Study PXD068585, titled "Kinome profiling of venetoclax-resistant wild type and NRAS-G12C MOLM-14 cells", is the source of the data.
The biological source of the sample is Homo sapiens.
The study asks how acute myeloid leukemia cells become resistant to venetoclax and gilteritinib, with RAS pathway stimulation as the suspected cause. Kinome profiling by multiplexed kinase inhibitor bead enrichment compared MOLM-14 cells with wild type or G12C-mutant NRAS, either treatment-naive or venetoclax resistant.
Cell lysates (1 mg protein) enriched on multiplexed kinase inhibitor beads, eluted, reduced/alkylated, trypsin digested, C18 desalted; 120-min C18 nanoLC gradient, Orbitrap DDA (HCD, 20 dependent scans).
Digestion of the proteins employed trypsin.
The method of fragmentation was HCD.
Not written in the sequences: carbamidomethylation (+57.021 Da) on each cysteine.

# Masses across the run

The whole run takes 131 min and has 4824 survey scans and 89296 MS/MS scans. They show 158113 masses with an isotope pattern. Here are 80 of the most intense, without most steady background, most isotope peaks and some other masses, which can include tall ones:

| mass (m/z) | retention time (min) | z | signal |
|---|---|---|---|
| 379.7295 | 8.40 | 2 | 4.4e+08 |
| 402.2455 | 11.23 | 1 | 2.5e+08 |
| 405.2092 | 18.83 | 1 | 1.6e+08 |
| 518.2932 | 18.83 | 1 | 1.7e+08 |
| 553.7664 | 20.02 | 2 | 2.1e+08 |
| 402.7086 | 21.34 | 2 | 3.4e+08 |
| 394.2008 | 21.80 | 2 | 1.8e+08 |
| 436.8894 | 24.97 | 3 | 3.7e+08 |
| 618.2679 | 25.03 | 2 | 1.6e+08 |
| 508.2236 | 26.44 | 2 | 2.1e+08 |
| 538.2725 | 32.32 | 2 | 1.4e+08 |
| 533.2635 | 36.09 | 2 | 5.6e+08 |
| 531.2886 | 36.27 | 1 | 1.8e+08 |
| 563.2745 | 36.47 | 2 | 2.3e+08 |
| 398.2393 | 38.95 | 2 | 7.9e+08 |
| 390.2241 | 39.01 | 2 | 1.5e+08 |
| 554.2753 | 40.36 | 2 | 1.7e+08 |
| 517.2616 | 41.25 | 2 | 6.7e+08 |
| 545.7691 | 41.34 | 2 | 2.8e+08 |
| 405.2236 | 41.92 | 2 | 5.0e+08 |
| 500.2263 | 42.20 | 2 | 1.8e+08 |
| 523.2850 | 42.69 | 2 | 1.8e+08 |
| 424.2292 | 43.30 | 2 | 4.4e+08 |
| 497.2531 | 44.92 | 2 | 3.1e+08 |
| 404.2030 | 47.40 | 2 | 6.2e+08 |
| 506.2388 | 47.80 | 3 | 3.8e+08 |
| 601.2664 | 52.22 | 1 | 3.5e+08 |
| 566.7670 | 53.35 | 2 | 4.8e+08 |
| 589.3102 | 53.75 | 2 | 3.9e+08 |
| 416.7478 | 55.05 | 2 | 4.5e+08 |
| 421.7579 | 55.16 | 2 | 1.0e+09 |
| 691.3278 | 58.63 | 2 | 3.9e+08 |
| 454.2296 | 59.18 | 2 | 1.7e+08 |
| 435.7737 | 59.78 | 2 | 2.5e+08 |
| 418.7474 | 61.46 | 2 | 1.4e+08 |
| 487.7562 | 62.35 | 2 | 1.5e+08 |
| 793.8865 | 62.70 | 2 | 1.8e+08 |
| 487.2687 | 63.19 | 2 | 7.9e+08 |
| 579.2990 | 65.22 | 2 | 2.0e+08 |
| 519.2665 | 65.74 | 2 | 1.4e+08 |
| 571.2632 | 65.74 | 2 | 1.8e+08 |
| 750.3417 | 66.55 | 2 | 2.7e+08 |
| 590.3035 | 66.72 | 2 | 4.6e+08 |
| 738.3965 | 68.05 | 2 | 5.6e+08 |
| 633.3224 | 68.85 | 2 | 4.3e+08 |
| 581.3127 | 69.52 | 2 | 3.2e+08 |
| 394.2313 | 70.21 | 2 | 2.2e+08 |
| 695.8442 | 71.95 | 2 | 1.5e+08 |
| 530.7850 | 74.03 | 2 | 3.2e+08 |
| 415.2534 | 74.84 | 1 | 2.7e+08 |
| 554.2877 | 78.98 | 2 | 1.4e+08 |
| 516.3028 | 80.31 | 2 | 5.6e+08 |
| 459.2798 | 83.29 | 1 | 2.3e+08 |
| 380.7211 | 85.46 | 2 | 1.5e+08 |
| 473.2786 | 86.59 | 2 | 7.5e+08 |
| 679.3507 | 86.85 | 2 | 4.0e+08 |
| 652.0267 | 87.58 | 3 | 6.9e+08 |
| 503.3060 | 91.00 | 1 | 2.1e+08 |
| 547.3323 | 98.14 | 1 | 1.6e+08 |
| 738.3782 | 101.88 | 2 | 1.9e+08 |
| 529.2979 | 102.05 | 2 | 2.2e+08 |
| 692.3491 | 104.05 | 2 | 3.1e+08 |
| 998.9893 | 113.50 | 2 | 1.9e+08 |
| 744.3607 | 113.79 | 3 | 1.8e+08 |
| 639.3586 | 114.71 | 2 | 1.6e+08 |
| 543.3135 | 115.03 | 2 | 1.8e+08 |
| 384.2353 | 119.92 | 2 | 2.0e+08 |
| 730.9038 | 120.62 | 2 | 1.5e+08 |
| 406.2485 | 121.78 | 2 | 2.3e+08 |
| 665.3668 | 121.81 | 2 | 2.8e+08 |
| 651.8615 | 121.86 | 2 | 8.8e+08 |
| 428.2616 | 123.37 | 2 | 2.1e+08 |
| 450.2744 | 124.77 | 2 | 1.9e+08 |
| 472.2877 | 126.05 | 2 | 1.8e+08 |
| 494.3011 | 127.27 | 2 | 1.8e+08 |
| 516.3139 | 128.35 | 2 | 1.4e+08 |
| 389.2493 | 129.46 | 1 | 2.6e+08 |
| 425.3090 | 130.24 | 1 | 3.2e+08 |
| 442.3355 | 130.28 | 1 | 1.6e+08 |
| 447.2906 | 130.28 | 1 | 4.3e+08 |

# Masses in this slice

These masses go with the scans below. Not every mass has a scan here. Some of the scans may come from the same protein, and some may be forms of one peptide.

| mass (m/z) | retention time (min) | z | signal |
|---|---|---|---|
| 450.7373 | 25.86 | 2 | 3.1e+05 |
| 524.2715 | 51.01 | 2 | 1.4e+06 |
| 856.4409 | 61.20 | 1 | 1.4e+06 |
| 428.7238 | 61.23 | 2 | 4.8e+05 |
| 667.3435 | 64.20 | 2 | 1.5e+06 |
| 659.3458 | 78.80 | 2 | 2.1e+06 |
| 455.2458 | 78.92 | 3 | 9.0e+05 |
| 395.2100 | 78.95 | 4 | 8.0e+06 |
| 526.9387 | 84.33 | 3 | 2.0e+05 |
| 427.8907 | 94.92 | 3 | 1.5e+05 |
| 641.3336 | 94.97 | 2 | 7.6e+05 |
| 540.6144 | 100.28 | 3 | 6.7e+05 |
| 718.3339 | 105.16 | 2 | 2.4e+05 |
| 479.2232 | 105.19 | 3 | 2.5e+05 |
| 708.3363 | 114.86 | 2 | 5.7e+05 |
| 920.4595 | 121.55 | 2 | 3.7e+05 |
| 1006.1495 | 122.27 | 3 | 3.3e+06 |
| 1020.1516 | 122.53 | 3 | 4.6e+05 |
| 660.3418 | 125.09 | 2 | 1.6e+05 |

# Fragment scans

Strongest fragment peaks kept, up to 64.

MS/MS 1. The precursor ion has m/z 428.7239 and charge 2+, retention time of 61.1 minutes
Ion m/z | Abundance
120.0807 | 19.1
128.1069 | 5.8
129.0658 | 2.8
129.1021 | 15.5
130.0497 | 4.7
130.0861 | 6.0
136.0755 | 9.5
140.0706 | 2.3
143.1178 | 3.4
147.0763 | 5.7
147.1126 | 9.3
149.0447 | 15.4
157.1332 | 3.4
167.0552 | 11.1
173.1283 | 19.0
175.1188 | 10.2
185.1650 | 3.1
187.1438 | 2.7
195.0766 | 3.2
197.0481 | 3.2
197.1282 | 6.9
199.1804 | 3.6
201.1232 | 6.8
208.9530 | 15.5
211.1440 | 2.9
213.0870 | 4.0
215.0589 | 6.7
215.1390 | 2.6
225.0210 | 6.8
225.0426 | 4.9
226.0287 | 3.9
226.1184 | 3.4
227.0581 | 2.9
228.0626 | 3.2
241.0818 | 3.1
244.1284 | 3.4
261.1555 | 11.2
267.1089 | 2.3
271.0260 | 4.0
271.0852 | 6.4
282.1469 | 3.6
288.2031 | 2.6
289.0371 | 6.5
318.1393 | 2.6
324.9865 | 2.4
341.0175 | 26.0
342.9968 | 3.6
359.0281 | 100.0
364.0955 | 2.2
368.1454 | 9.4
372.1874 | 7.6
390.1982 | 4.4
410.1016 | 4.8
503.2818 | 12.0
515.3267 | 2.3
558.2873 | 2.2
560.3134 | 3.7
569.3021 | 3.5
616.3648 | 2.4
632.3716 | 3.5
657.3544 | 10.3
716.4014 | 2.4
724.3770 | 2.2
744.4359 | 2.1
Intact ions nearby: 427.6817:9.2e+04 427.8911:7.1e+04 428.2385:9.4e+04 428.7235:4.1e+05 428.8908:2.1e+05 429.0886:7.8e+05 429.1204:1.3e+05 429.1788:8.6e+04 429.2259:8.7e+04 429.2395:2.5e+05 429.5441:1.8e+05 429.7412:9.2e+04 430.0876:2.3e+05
Candidate peptides:
1. [Gln->pyro-Glu]-QEILENK (0.90)
Source protein: Sorting and assembly machinery component 50 homolog (SAMM50, Q9Y512)
Fragment assignments: 147.1126 y1, 261.1555 y2, 390.1982 y3, 503.2818 y4, 616.3648 y5, 241.0818 b2, 129.1021 y1-H2O, 130.0861 y1-NH3, 244.1284 y2-NH3, 372.1874 y3-H2O, 213.0870 a2

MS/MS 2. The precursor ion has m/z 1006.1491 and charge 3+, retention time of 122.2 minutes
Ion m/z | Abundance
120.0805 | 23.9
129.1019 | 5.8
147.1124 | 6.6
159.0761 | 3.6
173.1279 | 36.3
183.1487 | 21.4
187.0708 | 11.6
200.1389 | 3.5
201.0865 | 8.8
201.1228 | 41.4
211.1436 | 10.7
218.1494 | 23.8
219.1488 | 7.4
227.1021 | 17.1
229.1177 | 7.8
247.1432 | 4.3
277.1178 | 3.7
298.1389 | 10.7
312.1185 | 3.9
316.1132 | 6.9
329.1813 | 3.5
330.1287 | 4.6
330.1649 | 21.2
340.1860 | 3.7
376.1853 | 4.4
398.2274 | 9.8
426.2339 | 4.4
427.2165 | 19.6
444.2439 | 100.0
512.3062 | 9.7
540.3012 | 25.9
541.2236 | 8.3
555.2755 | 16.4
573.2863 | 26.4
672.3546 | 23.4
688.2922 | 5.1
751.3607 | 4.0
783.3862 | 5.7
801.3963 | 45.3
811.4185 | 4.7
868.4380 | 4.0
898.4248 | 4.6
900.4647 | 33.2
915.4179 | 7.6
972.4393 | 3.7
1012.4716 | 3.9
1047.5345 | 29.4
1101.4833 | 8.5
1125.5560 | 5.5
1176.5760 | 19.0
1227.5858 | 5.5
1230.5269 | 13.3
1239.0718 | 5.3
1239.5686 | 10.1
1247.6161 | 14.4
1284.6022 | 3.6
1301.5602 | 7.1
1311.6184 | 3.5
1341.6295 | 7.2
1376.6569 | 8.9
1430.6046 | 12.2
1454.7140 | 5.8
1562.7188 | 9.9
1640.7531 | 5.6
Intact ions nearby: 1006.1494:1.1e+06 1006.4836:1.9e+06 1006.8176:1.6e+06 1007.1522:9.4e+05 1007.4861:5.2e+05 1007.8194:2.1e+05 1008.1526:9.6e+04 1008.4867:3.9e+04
Candidate peptides:
1. SLEPLPSSGPDFGGLGEEAEFVEVEPEAK (0.99)
Source protein: Sorting and assembly machinery component 50 homolog (SAMM50, Q9Y512)
Fragment assignments: 147.1124 y1, 218.1494 y2, 444.2439 y4, 573.2863 y5, 672.3546 y6, 801.3963 y7, 900.4647 y8, 1047.5345 y9, 1176.5760 y10, 1247.6161 y11, 1376.6569 y12, 1562.7188 y14, 1239.0718 y24 2+, 201.1228 b2, 330.1649 b3, 427.2165 b4, 540.3012 b5, 811.4185 b8, 868.4380 b9, 1227.5858 b12, 1284.6022 b13, 1341.6295 b14, 1454.7140 b15, 129.1019 y1-H2O, 200.1389 y2-H2O, 329.1813 y3-H2O, 426.2339 y4-H2O, 555.2755 y5-H2O, 783.3862 y7-H2O, 173.1279 a2, 512.3062 a5, 159.0761 internal GE-CO, 183.1487 internal PL-CO, 187.0708 internal GE, 201.0865 internal EA, 211.1436 internal PL, 219.1488 internal FV-CO, 227.1021 internal EP, 229.1177 internal VE, 247.1432 internal FV, 277.1178 internal EF, 298.1389 internal PEA, 312.1185 internal EEA-H2O, 316.1132 internal GEE, 330.1287 internal EEA, 340.1860 internal LEP, 376.1853 internal EFV, 541.2236 internal PSSGPD, 120.0805 imm F, 1239.5686 y24 2+ iso1

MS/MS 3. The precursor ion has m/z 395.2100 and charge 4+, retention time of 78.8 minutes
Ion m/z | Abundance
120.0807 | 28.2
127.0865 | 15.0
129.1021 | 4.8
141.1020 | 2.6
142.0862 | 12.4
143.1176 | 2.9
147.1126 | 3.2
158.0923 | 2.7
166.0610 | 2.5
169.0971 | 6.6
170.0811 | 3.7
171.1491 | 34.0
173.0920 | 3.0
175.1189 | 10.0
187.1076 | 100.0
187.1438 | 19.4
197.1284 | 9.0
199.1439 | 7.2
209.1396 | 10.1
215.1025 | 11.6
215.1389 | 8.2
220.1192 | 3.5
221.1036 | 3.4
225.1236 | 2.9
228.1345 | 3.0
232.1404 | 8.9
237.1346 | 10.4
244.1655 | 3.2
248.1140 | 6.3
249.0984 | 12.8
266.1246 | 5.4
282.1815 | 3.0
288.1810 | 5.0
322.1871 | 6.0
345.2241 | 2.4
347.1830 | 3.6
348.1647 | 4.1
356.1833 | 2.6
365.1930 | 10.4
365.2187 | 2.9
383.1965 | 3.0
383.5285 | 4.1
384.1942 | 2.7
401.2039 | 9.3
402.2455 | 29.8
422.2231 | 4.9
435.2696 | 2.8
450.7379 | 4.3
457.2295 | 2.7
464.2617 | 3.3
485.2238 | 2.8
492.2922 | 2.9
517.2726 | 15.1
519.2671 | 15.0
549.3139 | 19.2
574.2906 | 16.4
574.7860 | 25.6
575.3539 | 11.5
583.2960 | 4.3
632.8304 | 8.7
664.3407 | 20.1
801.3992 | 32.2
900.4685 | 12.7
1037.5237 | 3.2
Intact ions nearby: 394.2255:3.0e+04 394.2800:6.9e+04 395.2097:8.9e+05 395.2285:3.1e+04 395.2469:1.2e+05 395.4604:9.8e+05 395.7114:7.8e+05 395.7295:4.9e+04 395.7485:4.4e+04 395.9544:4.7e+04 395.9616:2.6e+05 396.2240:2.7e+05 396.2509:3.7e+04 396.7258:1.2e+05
Candidate peptides:
1. DVVVQHVHFDGLGR (0.99)
Source protein: Sorting and assembly machinery component 50 homolog (SAMM50, Q9Y512)
Fragment assignments: 175.1189 y1, 232.1404 y2, 345.2241 y3, 402.2455 y4, 517.2726 y5, 664.3407 y6, 801.3992 y7, 401.2039 y7 2+, 900.4685 y8, 450.7379 y8 2+, 1037.5237 y9, 519.2671 y9 2+, 583.2960 y10 2+, 632.8304 y11 2+, 422.2231 y11 3+, 215.1025 b2, 158.0923 y1-NH3, 574.2906 y10-H2O 2+, 574.7860 y10-NH3 2+, 187.1076 a2, 171.1491 internal VV-CO, 199.1439 internal VV, 209.1396 internal HV-CO, 228.1345 internal VQ, 237.1346 internal HV, 266.1246 internal QH, 365.1930 internal VQH, 464.2617 internal VVQH, 120.0807 imm F

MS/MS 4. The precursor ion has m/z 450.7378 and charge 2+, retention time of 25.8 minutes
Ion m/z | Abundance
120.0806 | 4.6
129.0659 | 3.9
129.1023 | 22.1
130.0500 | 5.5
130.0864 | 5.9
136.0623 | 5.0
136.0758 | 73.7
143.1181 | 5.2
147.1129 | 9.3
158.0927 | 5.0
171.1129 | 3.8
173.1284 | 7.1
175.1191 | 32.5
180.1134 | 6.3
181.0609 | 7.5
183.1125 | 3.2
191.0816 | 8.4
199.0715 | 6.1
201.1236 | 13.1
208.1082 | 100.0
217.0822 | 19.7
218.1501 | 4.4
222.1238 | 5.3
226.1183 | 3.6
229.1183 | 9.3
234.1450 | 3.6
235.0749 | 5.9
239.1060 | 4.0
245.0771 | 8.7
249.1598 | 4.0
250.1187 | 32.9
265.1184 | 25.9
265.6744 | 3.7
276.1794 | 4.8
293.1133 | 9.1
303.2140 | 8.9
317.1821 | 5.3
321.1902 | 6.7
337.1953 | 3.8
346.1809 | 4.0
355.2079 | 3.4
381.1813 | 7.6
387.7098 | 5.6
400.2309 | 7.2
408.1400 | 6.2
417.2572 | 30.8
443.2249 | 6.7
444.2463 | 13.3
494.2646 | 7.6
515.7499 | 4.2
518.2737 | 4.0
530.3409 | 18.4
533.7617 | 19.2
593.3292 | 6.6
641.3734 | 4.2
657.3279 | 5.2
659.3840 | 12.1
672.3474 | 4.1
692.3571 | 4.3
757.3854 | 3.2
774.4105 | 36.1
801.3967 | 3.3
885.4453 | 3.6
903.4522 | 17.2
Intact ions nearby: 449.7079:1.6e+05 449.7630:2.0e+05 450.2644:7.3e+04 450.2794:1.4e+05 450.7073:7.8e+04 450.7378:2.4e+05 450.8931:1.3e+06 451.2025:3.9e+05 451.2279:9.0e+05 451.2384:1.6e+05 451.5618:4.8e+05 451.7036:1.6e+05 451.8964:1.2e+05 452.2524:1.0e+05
Compared with scan 2, this peptide measures about 2115.96 Da lighter. The peaks in common include that scan's y1, y2, y4 and y7.
Candidate peptides:
1. VEVEPEAK (0.85)
Source protein: Sorting and assembly machinery component 50 homolog (SAMM50, Q9Y512)
Fragment assignments: 147.1129 y1, 218.1501 y2, 444.2463 y4, 801.3967 y7, 229.1183 b2, 129.1023 y1-H2O, 130.0864 y1-NH3, 201.1236 a2

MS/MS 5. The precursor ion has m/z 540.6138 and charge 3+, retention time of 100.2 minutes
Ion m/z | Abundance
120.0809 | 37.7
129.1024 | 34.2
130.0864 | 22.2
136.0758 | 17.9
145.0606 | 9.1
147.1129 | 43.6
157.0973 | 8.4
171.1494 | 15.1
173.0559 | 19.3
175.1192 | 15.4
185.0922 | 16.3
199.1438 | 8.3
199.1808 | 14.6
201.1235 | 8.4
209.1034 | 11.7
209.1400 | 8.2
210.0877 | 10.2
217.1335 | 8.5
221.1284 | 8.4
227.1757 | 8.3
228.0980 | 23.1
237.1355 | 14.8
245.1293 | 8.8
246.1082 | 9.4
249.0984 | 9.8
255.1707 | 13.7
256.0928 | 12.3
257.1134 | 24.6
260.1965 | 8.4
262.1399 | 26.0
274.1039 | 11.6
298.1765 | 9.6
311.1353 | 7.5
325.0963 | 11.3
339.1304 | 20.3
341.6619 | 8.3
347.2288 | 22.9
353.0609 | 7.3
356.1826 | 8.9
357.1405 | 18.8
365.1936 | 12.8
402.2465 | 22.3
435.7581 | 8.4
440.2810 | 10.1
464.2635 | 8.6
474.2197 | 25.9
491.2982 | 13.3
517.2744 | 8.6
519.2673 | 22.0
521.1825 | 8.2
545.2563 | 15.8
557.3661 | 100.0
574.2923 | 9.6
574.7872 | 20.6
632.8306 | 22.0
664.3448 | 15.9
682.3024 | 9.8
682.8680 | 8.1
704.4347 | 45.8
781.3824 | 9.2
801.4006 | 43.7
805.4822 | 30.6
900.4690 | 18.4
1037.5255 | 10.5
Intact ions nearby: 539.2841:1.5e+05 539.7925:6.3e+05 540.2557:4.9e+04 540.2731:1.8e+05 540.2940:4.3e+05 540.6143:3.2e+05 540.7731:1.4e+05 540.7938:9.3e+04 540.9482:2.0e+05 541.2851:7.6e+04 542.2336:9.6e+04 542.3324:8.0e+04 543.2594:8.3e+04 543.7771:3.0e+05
Relative to scan 3, this peptide measures about 42.01 Da heavier. Recurring here: that scan's y4, y5, y6, y7, y8, y9, y9 2+ and y11 2+. Shifted by that mass: that scan's b2 to 257.1134.
Candidate peptides:
1. [Acetyl]-DVVVQHVHFDGLGR (0.75)
Source protein: Sorting and assembly machinery component 50 homolog (SAMM50, Q9Y512), if the peptide is right
Fragment assignments: 175.1192 y1, 402.2465 y4, 517.2744 y5, 664.3448 y6, 801.4006 y7, 900.4690 y8, 1037.5255 y9, 519.2673 y9 2+, 632.8306 y11 2+, 257.1134 b2, 356.1826 b3, 574.2923 y10-H2O 2+, 574.7872 y10-NH3 2+, 365.1936 internal VQH, 464.2635 internal VVQH, 120.0809 imm F

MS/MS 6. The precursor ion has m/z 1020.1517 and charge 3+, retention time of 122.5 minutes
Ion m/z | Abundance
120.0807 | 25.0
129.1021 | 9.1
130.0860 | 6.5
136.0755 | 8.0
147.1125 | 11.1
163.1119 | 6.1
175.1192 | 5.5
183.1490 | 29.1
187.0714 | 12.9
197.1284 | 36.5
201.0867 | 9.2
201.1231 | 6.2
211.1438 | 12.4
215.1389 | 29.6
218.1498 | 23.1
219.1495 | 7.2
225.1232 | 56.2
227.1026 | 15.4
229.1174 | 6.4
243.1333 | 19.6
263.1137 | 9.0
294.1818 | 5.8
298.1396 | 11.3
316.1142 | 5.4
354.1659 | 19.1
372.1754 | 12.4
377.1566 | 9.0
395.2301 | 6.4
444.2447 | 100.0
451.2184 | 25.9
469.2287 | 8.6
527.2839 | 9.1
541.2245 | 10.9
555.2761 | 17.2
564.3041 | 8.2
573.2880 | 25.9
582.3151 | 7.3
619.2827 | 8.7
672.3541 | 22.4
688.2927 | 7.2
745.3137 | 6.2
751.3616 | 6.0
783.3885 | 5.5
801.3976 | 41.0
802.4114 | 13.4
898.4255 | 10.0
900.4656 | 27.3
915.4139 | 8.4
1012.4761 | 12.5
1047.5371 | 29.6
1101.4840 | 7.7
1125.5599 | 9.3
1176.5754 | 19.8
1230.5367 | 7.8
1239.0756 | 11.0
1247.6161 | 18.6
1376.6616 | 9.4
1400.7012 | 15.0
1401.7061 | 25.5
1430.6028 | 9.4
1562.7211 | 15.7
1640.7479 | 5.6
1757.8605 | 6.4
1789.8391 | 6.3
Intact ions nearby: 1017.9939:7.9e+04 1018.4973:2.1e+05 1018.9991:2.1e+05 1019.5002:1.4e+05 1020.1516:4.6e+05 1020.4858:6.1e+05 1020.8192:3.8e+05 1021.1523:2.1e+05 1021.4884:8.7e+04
Compared with scan 2, the neutral mass is about 42.01 Da heavier. Shared peaks include that scan's y7, y8, y9, y10, y11, y12, y14 and y24 2+. Shifted by that mass: that scan's b2 to 243.1333, b3 to 372.1754, b4 to 469.2287, b5 to 582.3151.
Candidate peptides:
1. [Acetyl]-SLEPLPSSGPDFGGLGEEAEFVEVEPEAK (0.85)
Source protein: Sorting and assembly machinery component 50 homolog (SAMM50, Q9Y512)
Fragment assignments: 147.1125 y1, 218.1498 y2, 444.2447 y4, 573.2880 y5, 672.3541 y6, 801.3976 y7, 900.4656 y8, 1047.5371 y9, 1176.5754 y10, 1247.6161 y11, 1376.6616 y12, 1562.7211 y14, 1789.8391 y17, 1239.0756 y24 2+, 243.1333 b2, 372.1754 b3, 469.2287 b4, 582.3151 b5, 129.1021 y1-H2O, 130.0860 y1-NH3, 201.1231 y2-NH3, 555.2761 y5-H2O, 783.3885 y7-H2O, 225.1232 b2-H2O, 354.1659 b3-H2O, 451.2184 b4-H2O, 564.3041 b5-H2O, 215.1389 a2, 183.1490 internal PL-CO, 187.0714 internal GE, 201.0867 internal EA, 211.1438 internal PL, 227.1026 internal EP, 229.1174 internal VE, 298.1396 internal PEA, 316.1142 internal GEE, 395.2301 internal PLPS, 541.2245 internal PSSGPD, 120.0807 imm F

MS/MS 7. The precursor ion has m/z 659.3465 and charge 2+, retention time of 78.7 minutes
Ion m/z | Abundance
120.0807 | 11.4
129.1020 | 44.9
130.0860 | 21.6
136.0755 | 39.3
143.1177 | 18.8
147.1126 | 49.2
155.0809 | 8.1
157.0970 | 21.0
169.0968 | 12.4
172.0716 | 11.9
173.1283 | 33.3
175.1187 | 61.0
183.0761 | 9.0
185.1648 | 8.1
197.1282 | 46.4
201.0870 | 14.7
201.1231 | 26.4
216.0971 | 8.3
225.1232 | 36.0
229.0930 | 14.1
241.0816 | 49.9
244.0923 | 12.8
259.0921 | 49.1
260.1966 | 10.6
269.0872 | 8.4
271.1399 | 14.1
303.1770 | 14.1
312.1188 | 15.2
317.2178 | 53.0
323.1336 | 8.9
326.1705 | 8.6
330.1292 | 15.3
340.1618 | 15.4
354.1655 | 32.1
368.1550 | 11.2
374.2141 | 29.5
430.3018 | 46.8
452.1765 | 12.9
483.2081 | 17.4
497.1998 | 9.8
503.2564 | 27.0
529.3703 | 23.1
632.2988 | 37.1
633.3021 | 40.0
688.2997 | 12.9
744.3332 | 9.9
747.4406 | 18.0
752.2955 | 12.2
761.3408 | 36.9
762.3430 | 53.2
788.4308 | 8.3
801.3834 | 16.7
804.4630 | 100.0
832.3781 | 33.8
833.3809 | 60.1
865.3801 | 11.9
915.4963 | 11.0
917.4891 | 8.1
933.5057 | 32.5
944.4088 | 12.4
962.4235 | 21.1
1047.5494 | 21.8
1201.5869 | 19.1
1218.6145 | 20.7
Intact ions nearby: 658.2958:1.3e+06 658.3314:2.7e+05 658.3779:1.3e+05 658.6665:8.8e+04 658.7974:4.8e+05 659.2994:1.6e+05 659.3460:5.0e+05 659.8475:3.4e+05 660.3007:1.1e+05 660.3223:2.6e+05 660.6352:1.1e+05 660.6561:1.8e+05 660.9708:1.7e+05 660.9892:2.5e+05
Candidate peptides:
1. VGNNEGSMVLGLK (0.99)
Source protein: Sorting and assembly machinery component 50 homolog (SAMM50, Q9Y512)
Fragment assignments: 147.1126 y1, 260.1966 y2, 317.2178 y3, 430.3018 y4, 529.3703 y5, 747.4406 y7, 804.4630 y8, 933.5057 y9, 1047.5494 y10, 1218.6145 y12, 157.0970 b2, 271.1399 b3, 130.0860 y1-NH3, 915.4963 y9-H2O, 1201.5869 y12-NH3, 368.1550 b4-NH3, 497.1998 b5-NH3, 129.1020 a2

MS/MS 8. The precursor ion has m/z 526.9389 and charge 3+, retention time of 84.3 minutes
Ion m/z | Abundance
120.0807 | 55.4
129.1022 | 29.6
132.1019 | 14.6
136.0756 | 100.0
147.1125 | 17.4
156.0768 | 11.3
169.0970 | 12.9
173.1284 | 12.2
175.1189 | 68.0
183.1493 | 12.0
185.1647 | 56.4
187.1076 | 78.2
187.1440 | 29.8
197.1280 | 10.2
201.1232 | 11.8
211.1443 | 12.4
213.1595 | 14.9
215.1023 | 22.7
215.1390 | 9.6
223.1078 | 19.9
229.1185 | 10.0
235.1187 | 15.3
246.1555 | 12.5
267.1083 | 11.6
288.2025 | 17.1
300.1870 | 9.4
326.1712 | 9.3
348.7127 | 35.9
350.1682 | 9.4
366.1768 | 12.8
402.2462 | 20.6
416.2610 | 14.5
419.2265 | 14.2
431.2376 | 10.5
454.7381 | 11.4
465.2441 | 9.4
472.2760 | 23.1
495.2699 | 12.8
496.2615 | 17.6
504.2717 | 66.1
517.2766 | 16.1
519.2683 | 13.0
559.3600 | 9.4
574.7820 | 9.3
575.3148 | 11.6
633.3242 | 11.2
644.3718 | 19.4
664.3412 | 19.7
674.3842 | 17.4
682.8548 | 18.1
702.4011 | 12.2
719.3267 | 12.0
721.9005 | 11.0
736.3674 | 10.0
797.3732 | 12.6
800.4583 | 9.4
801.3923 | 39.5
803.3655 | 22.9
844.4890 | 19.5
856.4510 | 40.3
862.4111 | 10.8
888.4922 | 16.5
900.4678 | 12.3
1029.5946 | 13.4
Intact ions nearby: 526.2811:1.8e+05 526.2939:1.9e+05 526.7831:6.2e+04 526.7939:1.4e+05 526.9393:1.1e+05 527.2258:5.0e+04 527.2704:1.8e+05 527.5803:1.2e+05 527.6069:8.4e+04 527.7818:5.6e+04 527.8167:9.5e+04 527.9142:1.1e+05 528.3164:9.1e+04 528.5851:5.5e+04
Relative to scan 3, the neutral mass is about 0.98 Da heavier. Shared peaks include scan 3's b2, y1, y4, y5, y6, y7, y8 and y9 2+. Moved by the same mass, divided by the ion's charge: that scan's y11 2+ to 633.3242.
Candidate peptides:
1. DVVVQ[Deamidated]HVHFDGLGR (0.98)
Source protein: Sorting and assembly machinery component 50 homolog (SAMM50, Q9Y512)
Fragment assignments: 175.1189 y1, 402.2462 y4, 517.2766 y5, 664.3412 y6, 801.3923 y7, 900.4678 y8, 519.2683 y9 2+, 633.3242 y11 2+, 682.8548 y12 2+, 215.1023 b2, 574.7820 y10-H2O 2+, 187.1076 a2, 366.1768 internal VQ[Deamidated]H, 465.2441 internal VVQ[Deamidated]H, 120.0807 imm F

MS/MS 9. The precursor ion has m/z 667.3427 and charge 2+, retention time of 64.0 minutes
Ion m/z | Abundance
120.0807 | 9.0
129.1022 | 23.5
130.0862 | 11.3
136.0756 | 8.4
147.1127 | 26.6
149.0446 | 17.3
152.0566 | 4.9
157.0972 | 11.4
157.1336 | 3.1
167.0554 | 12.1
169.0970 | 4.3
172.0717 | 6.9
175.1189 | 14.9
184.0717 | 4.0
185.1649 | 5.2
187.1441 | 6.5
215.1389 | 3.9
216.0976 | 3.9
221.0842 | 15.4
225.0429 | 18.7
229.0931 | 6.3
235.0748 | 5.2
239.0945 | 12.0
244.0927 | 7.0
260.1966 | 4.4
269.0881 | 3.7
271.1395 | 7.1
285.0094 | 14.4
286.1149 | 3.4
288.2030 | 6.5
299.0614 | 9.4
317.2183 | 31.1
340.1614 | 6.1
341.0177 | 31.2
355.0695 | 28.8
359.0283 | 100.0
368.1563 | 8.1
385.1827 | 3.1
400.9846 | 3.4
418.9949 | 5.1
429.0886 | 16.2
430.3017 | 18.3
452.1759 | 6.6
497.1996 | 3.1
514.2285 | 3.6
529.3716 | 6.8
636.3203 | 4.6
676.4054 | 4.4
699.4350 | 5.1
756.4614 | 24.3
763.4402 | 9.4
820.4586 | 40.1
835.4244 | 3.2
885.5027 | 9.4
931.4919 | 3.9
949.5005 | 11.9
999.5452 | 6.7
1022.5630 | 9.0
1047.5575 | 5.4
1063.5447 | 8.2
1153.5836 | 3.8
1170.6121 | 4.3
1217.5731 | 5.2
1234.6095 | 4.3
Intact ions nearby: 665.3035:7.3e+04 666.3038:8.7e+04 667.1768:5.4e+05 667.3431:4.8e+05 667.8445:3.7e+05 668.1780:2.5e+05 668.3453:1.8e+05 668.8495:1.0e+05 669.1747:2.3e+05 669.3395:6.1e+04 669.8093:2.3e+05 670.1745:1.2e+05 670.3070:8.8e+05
Against scan 7, the neutral mass is about 15.99 Da heavier. The peaks in common include that scan's b2, b3, y1, y2, y3, y4 and y5. Moved by the same mass: scan 7's y7 to 763.4402, y8 to 820.4586, y9 to 949.5005, y10 to 1063.5447, y12 to 1234.6095.
Candidate peptides:
1. VGNNEGSM[Oxidation]VLGLK (0.99)
Source protein: Sorting and assembly machinery component 50 homolog (SAMM50, Q9Y512)
Fragment assignments: 147.1127 y1, 260.1966 y2, 317.2183 y3, 430.3017 y4, 529.3716 y5, 676.4054 y6, 763.4402 y7, 820.4586 y8, 949.5005 y9, 1063.5447 y10, 1234.6095 y12, 157.0972 b2, 271.1395 b3, 385.1827 b4, 514.2285 b5, 130.0862 y1-NH3, 699.4350 y7-CH4SO, 756.4614 y8-CH4SO, 885.5027 y9-CH4SO, 931.4919 y9-H2O, 999.5452 y10-CH4SO, 1170.6121 y12-CH4SO, 1217.5731 y12-NH3, 368.1563 b4-NH3, 497.1996 b5-NH3, 129.1022 a2, 286.1149 internal GNN

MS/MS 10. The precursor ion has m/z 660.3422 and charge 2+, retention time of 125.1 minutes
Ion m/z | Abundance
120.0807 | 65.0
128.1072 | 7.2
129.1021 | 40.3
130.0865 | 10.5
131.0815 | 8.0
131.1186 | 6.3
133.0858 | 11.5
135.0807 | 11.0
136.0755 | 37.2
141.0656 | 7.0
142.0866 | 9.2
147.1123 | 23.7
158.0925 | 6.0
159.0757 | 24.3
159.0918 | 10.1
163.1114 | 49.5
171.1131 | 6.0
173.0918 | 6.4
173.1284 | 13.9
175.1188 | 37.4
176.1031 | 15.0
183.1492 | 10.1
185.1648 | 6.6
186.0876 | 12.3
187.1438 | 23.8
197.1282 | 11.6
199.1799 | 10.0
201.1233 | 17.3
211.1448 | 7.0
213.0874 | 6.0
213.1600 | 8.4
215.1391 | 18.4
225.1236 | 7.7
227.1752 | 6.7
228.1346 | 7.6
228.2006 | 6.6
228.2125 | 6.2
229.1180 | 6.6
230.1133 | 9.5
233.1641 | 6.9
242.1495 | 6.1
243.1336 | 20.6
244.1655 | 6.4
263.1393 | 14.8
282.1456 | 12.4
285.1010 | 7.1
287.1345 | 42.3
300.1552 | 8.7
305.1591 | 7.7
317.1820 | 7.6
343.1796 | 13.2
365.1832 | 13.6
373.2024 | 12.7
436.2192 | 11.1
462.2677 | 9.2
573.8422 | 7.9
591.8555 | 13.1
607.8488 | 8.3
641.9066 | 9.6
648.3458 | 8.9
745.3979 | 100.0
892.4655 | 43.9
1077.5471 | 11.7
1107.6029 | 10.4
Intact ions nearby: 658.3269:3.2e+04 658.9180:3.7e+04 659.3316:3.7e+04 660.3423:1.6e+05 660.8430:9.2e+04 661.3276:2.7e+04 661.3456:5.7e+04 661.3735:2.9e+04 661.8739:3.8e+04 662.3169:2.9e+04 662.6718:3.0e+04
Candidate peptides:
1. [Acetyl]-VTGQFPWSSLR (0.85)
Source protein: Sorting and assembly machinery component 50 homolog (SAMM50, Q9Y512)
Fragment assignments: 175.1188 y1, 462.2677 y4, 648.3458 y5, 745.3979 y6, 373.2024 y6 2+, 892.4655 y7, 1077.5471 y9, 142.0866 b1, 243.1336 b2, 300.1552 b3, 158.0925 y1-NH3, 225.1236 b2-H2O, 282.1456 b3-H2O, 215.1391 a2, 287.1345 internal TGQ, 120.0807 imm F, 159.0918 imm W

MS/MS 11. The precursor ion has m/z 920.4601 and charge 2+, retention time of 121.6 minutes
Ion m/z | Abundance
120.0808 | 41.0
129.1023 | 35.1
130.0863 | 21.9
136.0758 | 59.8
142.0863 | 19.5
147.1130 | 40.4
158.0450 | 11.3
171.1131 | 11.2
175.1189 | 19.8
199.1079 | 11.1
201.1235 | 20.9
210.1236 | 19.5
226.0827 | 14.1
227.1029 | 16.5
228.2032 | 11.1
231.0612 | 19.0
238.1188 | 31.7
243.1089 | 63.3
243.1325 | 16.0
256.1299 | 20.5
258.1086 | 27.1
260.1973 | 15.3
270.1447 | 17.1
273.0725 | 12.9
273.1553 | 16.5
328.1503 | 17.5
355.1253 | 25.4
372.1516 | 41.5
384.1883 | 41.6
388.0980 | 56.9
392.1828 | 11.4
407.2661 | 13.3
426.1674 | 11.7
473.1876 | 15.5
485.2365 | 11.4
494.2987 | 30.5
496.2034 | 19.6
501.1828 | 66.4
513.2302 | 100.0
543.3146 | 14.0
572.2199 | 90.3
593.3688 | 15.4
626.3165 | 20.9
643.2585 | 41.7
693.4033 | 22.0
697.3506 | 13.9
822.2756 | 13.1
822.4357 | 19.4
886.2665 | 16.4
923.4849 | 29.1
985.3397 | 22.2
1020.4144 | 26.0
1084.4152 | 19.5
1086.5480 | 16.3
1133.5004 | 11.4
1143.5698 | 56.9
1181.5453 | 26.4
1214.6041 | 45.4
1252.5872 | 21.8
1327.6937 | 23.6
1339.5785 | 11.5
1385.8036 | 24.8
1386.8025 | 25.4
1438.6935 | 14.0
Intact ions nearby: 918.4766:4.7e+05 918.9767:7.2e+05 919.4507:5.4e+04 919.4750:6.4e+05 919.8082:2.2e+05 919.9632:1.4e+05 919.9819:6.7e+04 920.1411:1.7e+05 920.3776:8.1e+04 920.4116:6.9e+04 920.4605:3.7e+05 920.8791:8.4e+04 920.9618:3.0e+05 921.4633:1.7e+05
Candidate peptides:
1. [Acetyl]-VNQELAGYTGGDVSFIK (0.90)
Source protein: Sorting and assembly machinery component 50 homolog (SAMM50, Q9Y512)
Fragment assignments: 147.1130 y1, 260.1973 y2, 407.2661 y3, 494.2987 y4, 593.3688 y5, 822.4357 y8, 923.4849 y9, 1086.5480 y10, 1143.5698 y11, 1214.6041 y12, 1327.6937 y13, 142.0863 b1, 256.1299 b2, 384.1883 b3, 513.2302 b4, 626.3165 b5, 697.3506 b6, 129.1023 y1-H2O, 130.0863 y1-NH3, 238.1188 b2-H2O, 496.2034 b4-NH3, 485.2365 a4, 243.1089 internal NQ, 243.1325 internal EL, 258.1086 internal QE, 372.1516 internal NQE, 120.0808 imm F, 136.0758 imm Y

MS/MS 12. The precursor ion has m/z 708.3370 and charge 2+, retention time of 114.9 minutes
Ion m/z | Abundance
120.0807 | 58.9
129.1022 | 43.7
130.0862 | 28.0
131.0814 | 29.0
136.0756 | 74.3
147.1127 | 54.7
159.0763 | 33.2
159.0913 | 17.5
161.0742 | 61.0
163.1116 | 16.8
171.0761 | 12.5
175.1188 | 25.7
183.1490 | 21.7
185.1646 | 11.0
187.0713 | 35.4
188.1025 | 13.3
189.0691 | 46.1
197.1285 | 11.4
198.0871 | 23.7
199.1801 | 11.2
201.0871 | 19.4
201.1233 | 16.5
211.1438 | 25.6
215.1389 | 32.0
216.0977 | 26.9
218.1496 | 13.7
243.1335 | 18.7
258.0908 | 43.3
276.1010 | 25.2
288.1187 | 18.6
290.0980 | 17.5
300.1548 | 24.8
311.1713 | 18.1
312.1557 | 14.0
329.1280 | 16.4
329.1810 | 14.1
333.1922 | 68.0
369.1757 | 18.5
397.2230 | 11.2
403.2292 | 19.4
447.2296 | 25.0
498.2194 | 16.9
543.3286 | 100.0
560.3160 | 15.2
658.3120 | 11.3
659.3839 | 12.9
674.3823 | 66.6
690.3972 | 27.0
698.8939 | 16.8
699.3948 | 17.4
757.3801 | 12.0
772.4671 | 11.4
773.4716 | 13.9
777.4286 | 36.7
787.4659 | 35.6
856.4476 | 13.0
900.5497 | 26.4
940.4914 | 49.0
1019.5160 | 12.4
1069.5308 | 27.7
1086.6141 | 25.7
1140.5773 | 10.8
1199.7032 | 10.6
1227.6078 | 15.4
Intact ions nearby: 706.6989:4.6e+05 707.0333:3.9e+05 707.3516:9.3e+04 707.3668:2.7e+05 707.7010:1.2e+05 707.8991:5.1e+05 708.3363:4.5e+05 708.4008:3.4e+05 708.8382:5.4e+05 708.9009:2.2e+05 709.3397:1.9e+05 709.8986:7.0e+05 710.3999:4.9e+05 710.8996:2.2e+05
Candidate peptides:
1. GMSAEYSFPIWK (0.99)
Source protein: Sorting and assembly machinery component 50 homolog (SAMM50, Q9Y512)
Fragment assignments: 147.1127 y1, 333.1922 y2, 543.3286 y4, 690.3972 y5, 777.4286 y6, 940.4914 y7, 1069.5308 y8, 1140.5773 y9, 1227.6078 y10, 189.0691 b2, 276.1010 b3, 129.1022 y1-H2O, 130.0862 y1-NH3, 258.0908 b3-H2O, 329.1280 b4-H2O, 161.0742 a2, 131.0814 internal SA-CO, 159.0763 internal SA, 183.1490 internal PI-CO, 201.0871 internal AE, 211.1438 internal PI, 288.1187 internal SAE, 397.2230 internal PIW, 120.0807 imm F, 136.0756 imm Y, 159.0913 imm W
Further peaks fit a co-eluting peptide: QSLGELIGTLNAAK/2 at m/z 707.90, with 216.0977 b2, 218.1496 y2, 329.1810 b3, 403.2292 y4, 674.3823 y7, 787.4659 y8, 900.5497 y9, 1086.6141 y11, 1199.7032 y12

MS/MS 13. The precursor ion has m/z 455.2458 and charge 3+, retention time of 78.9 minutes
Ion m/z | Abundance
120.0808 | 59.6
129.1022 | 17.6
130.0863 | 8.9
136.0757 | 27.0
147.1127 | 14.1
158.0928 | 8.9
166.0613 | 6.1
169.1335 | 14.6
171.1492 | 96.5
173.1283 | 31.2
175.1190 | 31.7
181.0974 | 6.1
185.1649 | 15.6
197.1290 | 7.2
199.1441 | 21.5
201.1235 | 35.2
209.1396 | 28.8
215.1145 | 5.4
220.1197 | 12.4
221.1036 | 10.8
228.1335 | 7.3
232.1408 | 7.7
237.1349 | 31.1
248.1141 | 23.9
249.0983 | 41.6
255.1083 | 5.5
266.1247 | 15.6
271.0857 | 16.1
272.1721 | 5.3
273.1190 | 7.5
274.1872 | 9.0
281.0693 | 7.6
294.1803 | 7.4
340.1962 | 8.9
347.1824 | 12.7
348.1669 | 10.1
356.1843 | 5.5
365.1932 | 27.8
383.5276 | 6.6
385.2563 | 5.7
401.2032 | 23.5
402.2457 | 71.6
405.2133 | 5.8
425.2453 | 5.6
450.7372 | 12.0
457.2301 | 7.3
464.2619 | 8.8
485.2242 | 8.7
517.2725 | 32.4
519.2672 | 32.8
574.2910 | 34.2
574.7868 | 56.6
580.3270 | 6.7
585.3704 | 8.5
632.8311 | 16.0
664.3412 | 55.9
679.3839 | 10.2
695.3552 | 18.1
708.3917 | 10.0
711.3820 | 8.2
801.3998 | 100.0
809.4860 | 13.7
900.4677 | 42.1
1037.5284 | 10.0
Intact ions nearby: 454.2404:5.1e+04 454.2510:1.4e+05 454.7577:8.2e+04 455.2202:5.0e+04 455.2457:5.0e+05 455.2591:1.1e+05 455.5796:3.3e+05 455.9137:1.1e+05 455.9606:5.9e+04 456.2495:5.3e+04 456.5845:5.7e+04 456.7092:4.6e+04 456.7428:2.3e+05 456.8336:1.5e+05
Against scan 3, the neutral mass is about 214.10 Da lighter. The two peak together, so the shorter may have broken off the longer in the ion source. Recurring here: scan 3's y6, y7, y7 2+, y8, y8 2+, y9, y9 2+ and y11 2+.
Candidate peptides:
1. VVQHVHFDGLGR (0.99)
Source protein: Sorting and assembly machinery component 50 homolog (SAMM50, Q9Y512)
Fragment assignments: 175.1190 y1, 232.1408 y2, 402.2457 y4, 517.2725 y5, 664.3412 y6, 801.3998 y7, 401.2032 y7 2+, 900.4677 y8, 450.7372 y8 2+, 1037.5284 y9, 519.2672 y9 2+, 632.8311 y11 2+, 199.1441 b2, 464.2619 b4, 158.0928 y1-NH3, 215.1145 y2-NH3, 574.2910 y10-H2O 2+, 574.7868 y10-NH3 2+, 171.1492 a2, 209.1396 internal HV-CO, 228.1335 internal VQ, 237.1349 internal HV, 266.1247 internal QH, 365.1932 internal VQH, 120.0808 imm F

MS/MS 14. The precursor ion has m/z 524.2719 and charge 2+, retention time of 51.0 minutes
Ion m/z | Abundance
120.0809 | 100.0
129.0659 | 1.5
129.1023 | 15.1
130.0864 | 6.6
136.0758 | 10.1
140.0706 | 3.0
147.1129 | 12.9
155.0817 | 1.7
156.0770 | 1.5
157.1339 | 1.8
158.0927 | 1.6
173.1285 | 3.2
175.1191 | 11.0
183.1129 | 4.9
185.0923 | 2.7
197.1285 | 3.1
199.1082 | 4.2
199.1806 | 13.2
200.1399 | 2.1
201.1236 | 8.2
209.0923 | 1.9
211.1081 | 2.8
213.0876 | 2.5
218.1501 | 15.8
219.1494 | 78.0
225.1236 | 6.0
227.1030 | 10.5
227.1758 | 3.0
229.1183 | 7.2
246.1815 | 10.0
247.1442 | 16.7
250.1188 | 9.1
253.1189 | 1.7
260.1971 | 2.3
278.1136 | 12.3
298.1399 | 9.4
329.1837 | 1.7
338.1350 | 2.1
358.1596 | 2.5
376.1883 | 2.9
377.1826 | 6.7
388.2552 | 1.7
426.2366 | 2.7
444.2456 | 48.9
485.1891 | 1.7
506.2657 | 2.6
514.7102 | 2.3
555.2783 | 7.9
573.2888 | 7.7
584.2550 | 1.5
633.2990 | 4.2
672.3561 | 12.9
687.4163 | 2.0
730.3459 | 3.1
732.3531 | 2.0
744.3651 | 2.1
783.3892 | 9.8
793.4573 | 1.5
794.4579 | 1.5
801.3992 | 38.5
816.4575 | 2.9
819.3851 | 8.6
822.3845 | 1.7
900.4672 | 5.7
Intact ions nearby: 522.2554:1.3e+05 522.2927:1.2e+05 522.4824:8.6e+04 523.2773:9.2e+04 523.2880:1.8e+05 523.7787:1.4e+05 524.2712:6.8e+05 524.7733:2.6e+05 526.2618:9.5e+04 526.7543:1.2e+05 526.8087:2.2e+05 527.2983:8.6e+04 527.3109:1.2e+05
Compared with scan 4, this peptide measures about 147.07 Da heavier. The peaks in common include scan 4's y1, y2, y4 and y7. Shifted by that mass: scan 4's b2 to 376.1883 (b3 here).
Candidate peptides:
1. FVEVEPEAK (0.99)
Source protein: Sorting and assembly machinery component 50 homolog (SAMM50, Q9Y512)
Fragment assignments: 147.1129 y1, 218.1501 y2, 444.2456 y4, 573.2888 y5, 672.3561 y6, 801.3992 y7, 900.4672 y8, 247.1442 b2, 376.1883 b3, 129.1023 y1-H2O, 130.0864 y1-NH3, 200.1399 y2-H2O, 201.1236 y2-NH3, 329.1837 y3-H2O, 426.2366 y4-H2O, 555.2783 y5-H2O, 783.3892 y7-H2O, 219.1494 a2, 199.1082 internal EP-CO, 209.0923 internal EP-H2O, 211.1081 internal VE-H2O, 227.1030 internal EP, 229.1183 internal VE, 298.1399 internal PEA, 358.1596 internal EVE, 120.0809 imm F

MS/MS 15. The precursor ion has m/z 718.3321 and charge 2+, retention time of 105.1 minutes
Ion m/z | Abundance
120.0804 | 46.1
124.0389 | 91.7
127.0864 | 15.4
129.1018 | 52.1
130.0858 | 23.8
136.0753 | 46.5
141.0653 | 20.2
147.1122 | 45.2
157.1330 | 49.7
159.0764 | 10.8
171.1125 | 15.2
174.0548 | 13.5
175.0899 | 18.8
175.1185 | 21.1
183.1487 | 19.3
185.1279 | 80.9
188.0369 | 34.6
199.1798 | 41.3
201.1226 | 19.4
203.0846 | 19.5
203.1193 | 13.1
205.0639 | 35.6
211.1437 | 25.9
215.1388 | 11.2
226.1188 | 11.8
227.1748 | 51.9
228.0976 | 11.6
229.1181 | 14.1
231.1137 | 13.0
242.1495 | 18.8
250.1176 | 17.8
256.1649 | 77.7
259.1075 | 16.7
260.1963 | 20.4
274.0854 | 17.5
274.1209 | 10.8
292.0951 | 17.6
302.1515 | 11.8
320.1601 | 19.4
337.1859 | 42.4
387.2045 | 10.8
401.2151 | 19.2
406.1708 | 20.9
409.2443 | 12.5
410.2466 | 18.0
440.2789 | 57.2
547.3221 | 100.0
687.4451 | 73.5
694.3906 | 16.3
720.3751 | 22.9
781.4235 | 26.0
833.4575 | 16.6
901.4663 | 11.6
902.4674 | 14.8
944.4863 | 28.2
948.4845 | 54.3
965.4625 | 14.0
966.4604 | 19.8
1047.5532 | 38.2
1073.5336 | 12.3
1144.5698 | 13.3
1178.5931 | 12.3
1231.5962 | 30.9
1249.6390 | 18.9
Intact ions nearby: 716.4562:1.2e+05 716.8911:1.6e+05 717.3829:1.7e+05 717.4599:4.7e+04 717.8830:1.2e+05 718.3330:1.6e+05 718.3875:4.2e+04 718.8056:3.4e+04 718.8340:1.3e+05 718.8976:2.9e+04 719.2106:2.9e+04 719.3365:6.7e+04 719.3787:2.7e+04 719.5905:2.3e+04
Candidate peptides:
1. GM[Oxidation]SAEYSFPIW[Trp->Kynurenin]K (0.90)
Source protein: Sorting and assembly machinery component 50 homolog (SAMM50, Q9Y512)
Fragment assignments: 147.1122 y1, 337.1859 y2, 547.3221 y4, 694.3906 y5, 781.4235 y6, 944.4863 y7, 1073.5336 y8, 1144.5698 y9, 1231.5962 y10, 205.0639 b2, 292.0951 b3, 129.1018 y1-H2O, 130.0858 y1-NH3, 320.1601 y2-NH3, 141.0653 b2-CH4SO, 228.0976 b3-CH4SO, 274.0854 b3-H2O, 401.2151 internal PIW[Trp->Kynurenin], 120.0804 imm F, 136.0753 imm Y

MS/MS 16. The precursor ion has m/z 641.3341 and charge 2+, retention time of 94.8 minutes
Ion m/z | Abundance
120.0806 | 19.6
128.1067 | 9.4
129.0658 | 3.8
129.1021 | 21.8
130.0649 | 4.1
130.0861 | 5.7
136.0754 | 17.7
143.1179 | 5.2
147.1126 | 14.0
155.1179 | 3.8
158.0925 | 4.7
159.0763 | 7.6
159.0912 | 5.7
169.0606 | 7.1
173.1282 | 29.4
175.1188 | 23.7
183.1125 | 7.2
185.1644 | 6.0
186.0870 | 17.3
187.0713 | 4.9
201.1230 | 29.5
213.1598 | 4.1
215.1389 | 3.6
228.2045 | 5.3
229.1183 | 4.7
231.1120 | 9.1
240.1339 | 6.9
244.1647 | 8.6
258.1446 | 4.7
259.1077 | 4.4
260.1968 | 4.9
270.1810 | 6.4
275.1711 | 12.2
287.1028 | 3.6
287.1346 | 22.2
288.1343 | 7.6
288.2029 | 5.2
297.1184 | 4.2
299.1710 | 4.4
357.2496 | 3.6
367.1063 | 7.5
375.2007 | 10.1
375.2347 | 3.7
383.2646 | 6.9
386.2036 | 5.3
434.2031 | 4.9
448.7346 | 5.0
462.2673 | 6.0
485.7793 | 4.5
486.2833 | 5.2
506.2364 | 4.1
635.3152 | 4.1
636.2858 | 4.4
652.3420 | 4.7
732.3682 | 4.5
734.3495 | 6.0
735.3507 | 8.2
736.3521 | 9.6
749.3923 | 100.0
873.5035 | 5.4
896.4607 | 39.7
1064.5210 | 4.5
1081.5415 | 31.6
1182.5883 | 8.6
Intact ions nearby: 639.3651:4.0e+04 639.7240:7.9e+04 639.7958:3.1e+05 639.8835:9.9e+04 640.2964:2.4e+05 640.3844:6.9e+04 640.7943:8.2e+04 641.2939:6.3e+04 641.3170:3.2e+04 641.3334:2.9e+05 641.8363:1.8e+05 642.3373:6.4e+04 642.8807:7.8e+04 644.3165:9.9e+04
Candidate peptides:
1. VTGQFPW[Trp->Kynurenin]SSLR (0.90)
Source protein: Sorting and assembly machinery component 50 homolog (SAMM50, Q9Y512)
Fragment assignments: 175.1188 y1, 288.2029 y2, 375.2347 y3, 462.2673 y4, 652.3420 y5, 749.3923 y6, 375.2007 y6 2+, 896.4607 y7, 448.7346 y7 2+, 1081.5415 y9, 1182.5883 y10, 201.1230 b2, 258.1446 b3, 386.2036 b4, 158.0925 y1-NH3, 635.3152 y5-NH3, 732.3682 y6-NH3, 1064.5210 y9-NH3, 183.1125 b2-H2O, 240.1339 b3-H2O, 173.1282 a2, 159.0763 internal TG, 186.0870 internal GQ, 287.1346 internal TGQ, 288.1343 internal PW[Trp->Kynurenin], 434.2031 internal TGQF, 120.0806 imm F, 159.0912 imm W

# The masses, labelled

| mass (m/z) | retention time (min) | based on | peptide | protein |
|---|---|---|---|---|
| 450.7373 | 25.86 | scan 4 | VEVEPEAK | SAMM50 |
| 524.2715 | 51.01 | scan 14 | FVEVEPEAK | SAMM50 |
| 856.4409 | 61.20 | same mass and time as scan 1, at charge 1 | [Gln->pyro-Glu]-QEILENK | SAMM50 |
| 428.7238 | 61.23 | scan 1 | [Gln->pyro-Glu]-QEILENK | SAMM50 |
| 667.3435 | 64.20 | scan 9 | VGNNEGSM[Oxidation]VLGLK | SAMM50 |
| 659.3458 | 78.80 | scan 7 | VGNNEGSMVLGLK | SAMM50 |
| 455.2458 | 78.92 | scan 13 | VVQHVHFDGLGR | SAMM50 |
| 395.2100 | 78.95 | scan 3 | DVVVQHVHFDGLGR | SAMM50 |
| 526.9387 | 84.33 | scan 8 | DVVVQ[Deamidated]HVHFDGLGR | SAMM50 |
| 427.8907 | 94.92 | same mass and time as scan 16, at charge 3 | VTGQFPW[Trp->Kynurenin]SSLR | SAMM50 |
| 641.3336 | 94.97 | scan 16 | VTGQFPW[Trp->Kynurenin]SSLR | SAMM50 |
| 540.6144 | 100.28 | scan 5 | [Acetyl]-DVVVQHVHFDGLGR (uncertain) | SAMM50, if the peptide is right |
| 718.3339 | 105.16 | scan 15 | GM[Oxidation]SAEYSFPIW[Trp->Kynurenin]K | SAMM50 |
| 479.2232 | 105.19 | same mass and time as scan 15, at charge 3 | GM[Oxidation]SAEYSFPIW[Trp->Kynurenin]K | SAMM50 |
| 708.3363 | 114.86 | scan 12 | GMSAEYSFPIWK | SAMM50 |
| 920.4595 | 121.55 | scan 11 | [Acetyl]-VNQELAGYTGGDVSFIK | SAMM50 |
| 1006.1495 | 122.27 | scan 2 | SLEPLPSSGPDFGGLGEEAEFVEVEPEAK | SAMM50 |
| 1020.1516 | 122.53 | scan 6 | [Acetyl]-SLEPLPSSGPDFGGLGEEAEFVEVEPEAK | SAMM50 |
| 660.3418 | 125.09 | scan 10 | [Acetyl]-VTGQFPWSSLR | SAMM50 |

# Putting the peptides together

- Scans 1, 2, 3, 4, 6, 7, 8, 9, 10, 11, 12, 13, 14, 15 and 16: 10 peptides of Sorting and assembly machinery component 50 homolog (SAMM50, Q9Y512). These scans cover residues 8-57, 136-148, 195-205, 210-221 and 281-297 of its 469 residues. Scan 5 may belong here too.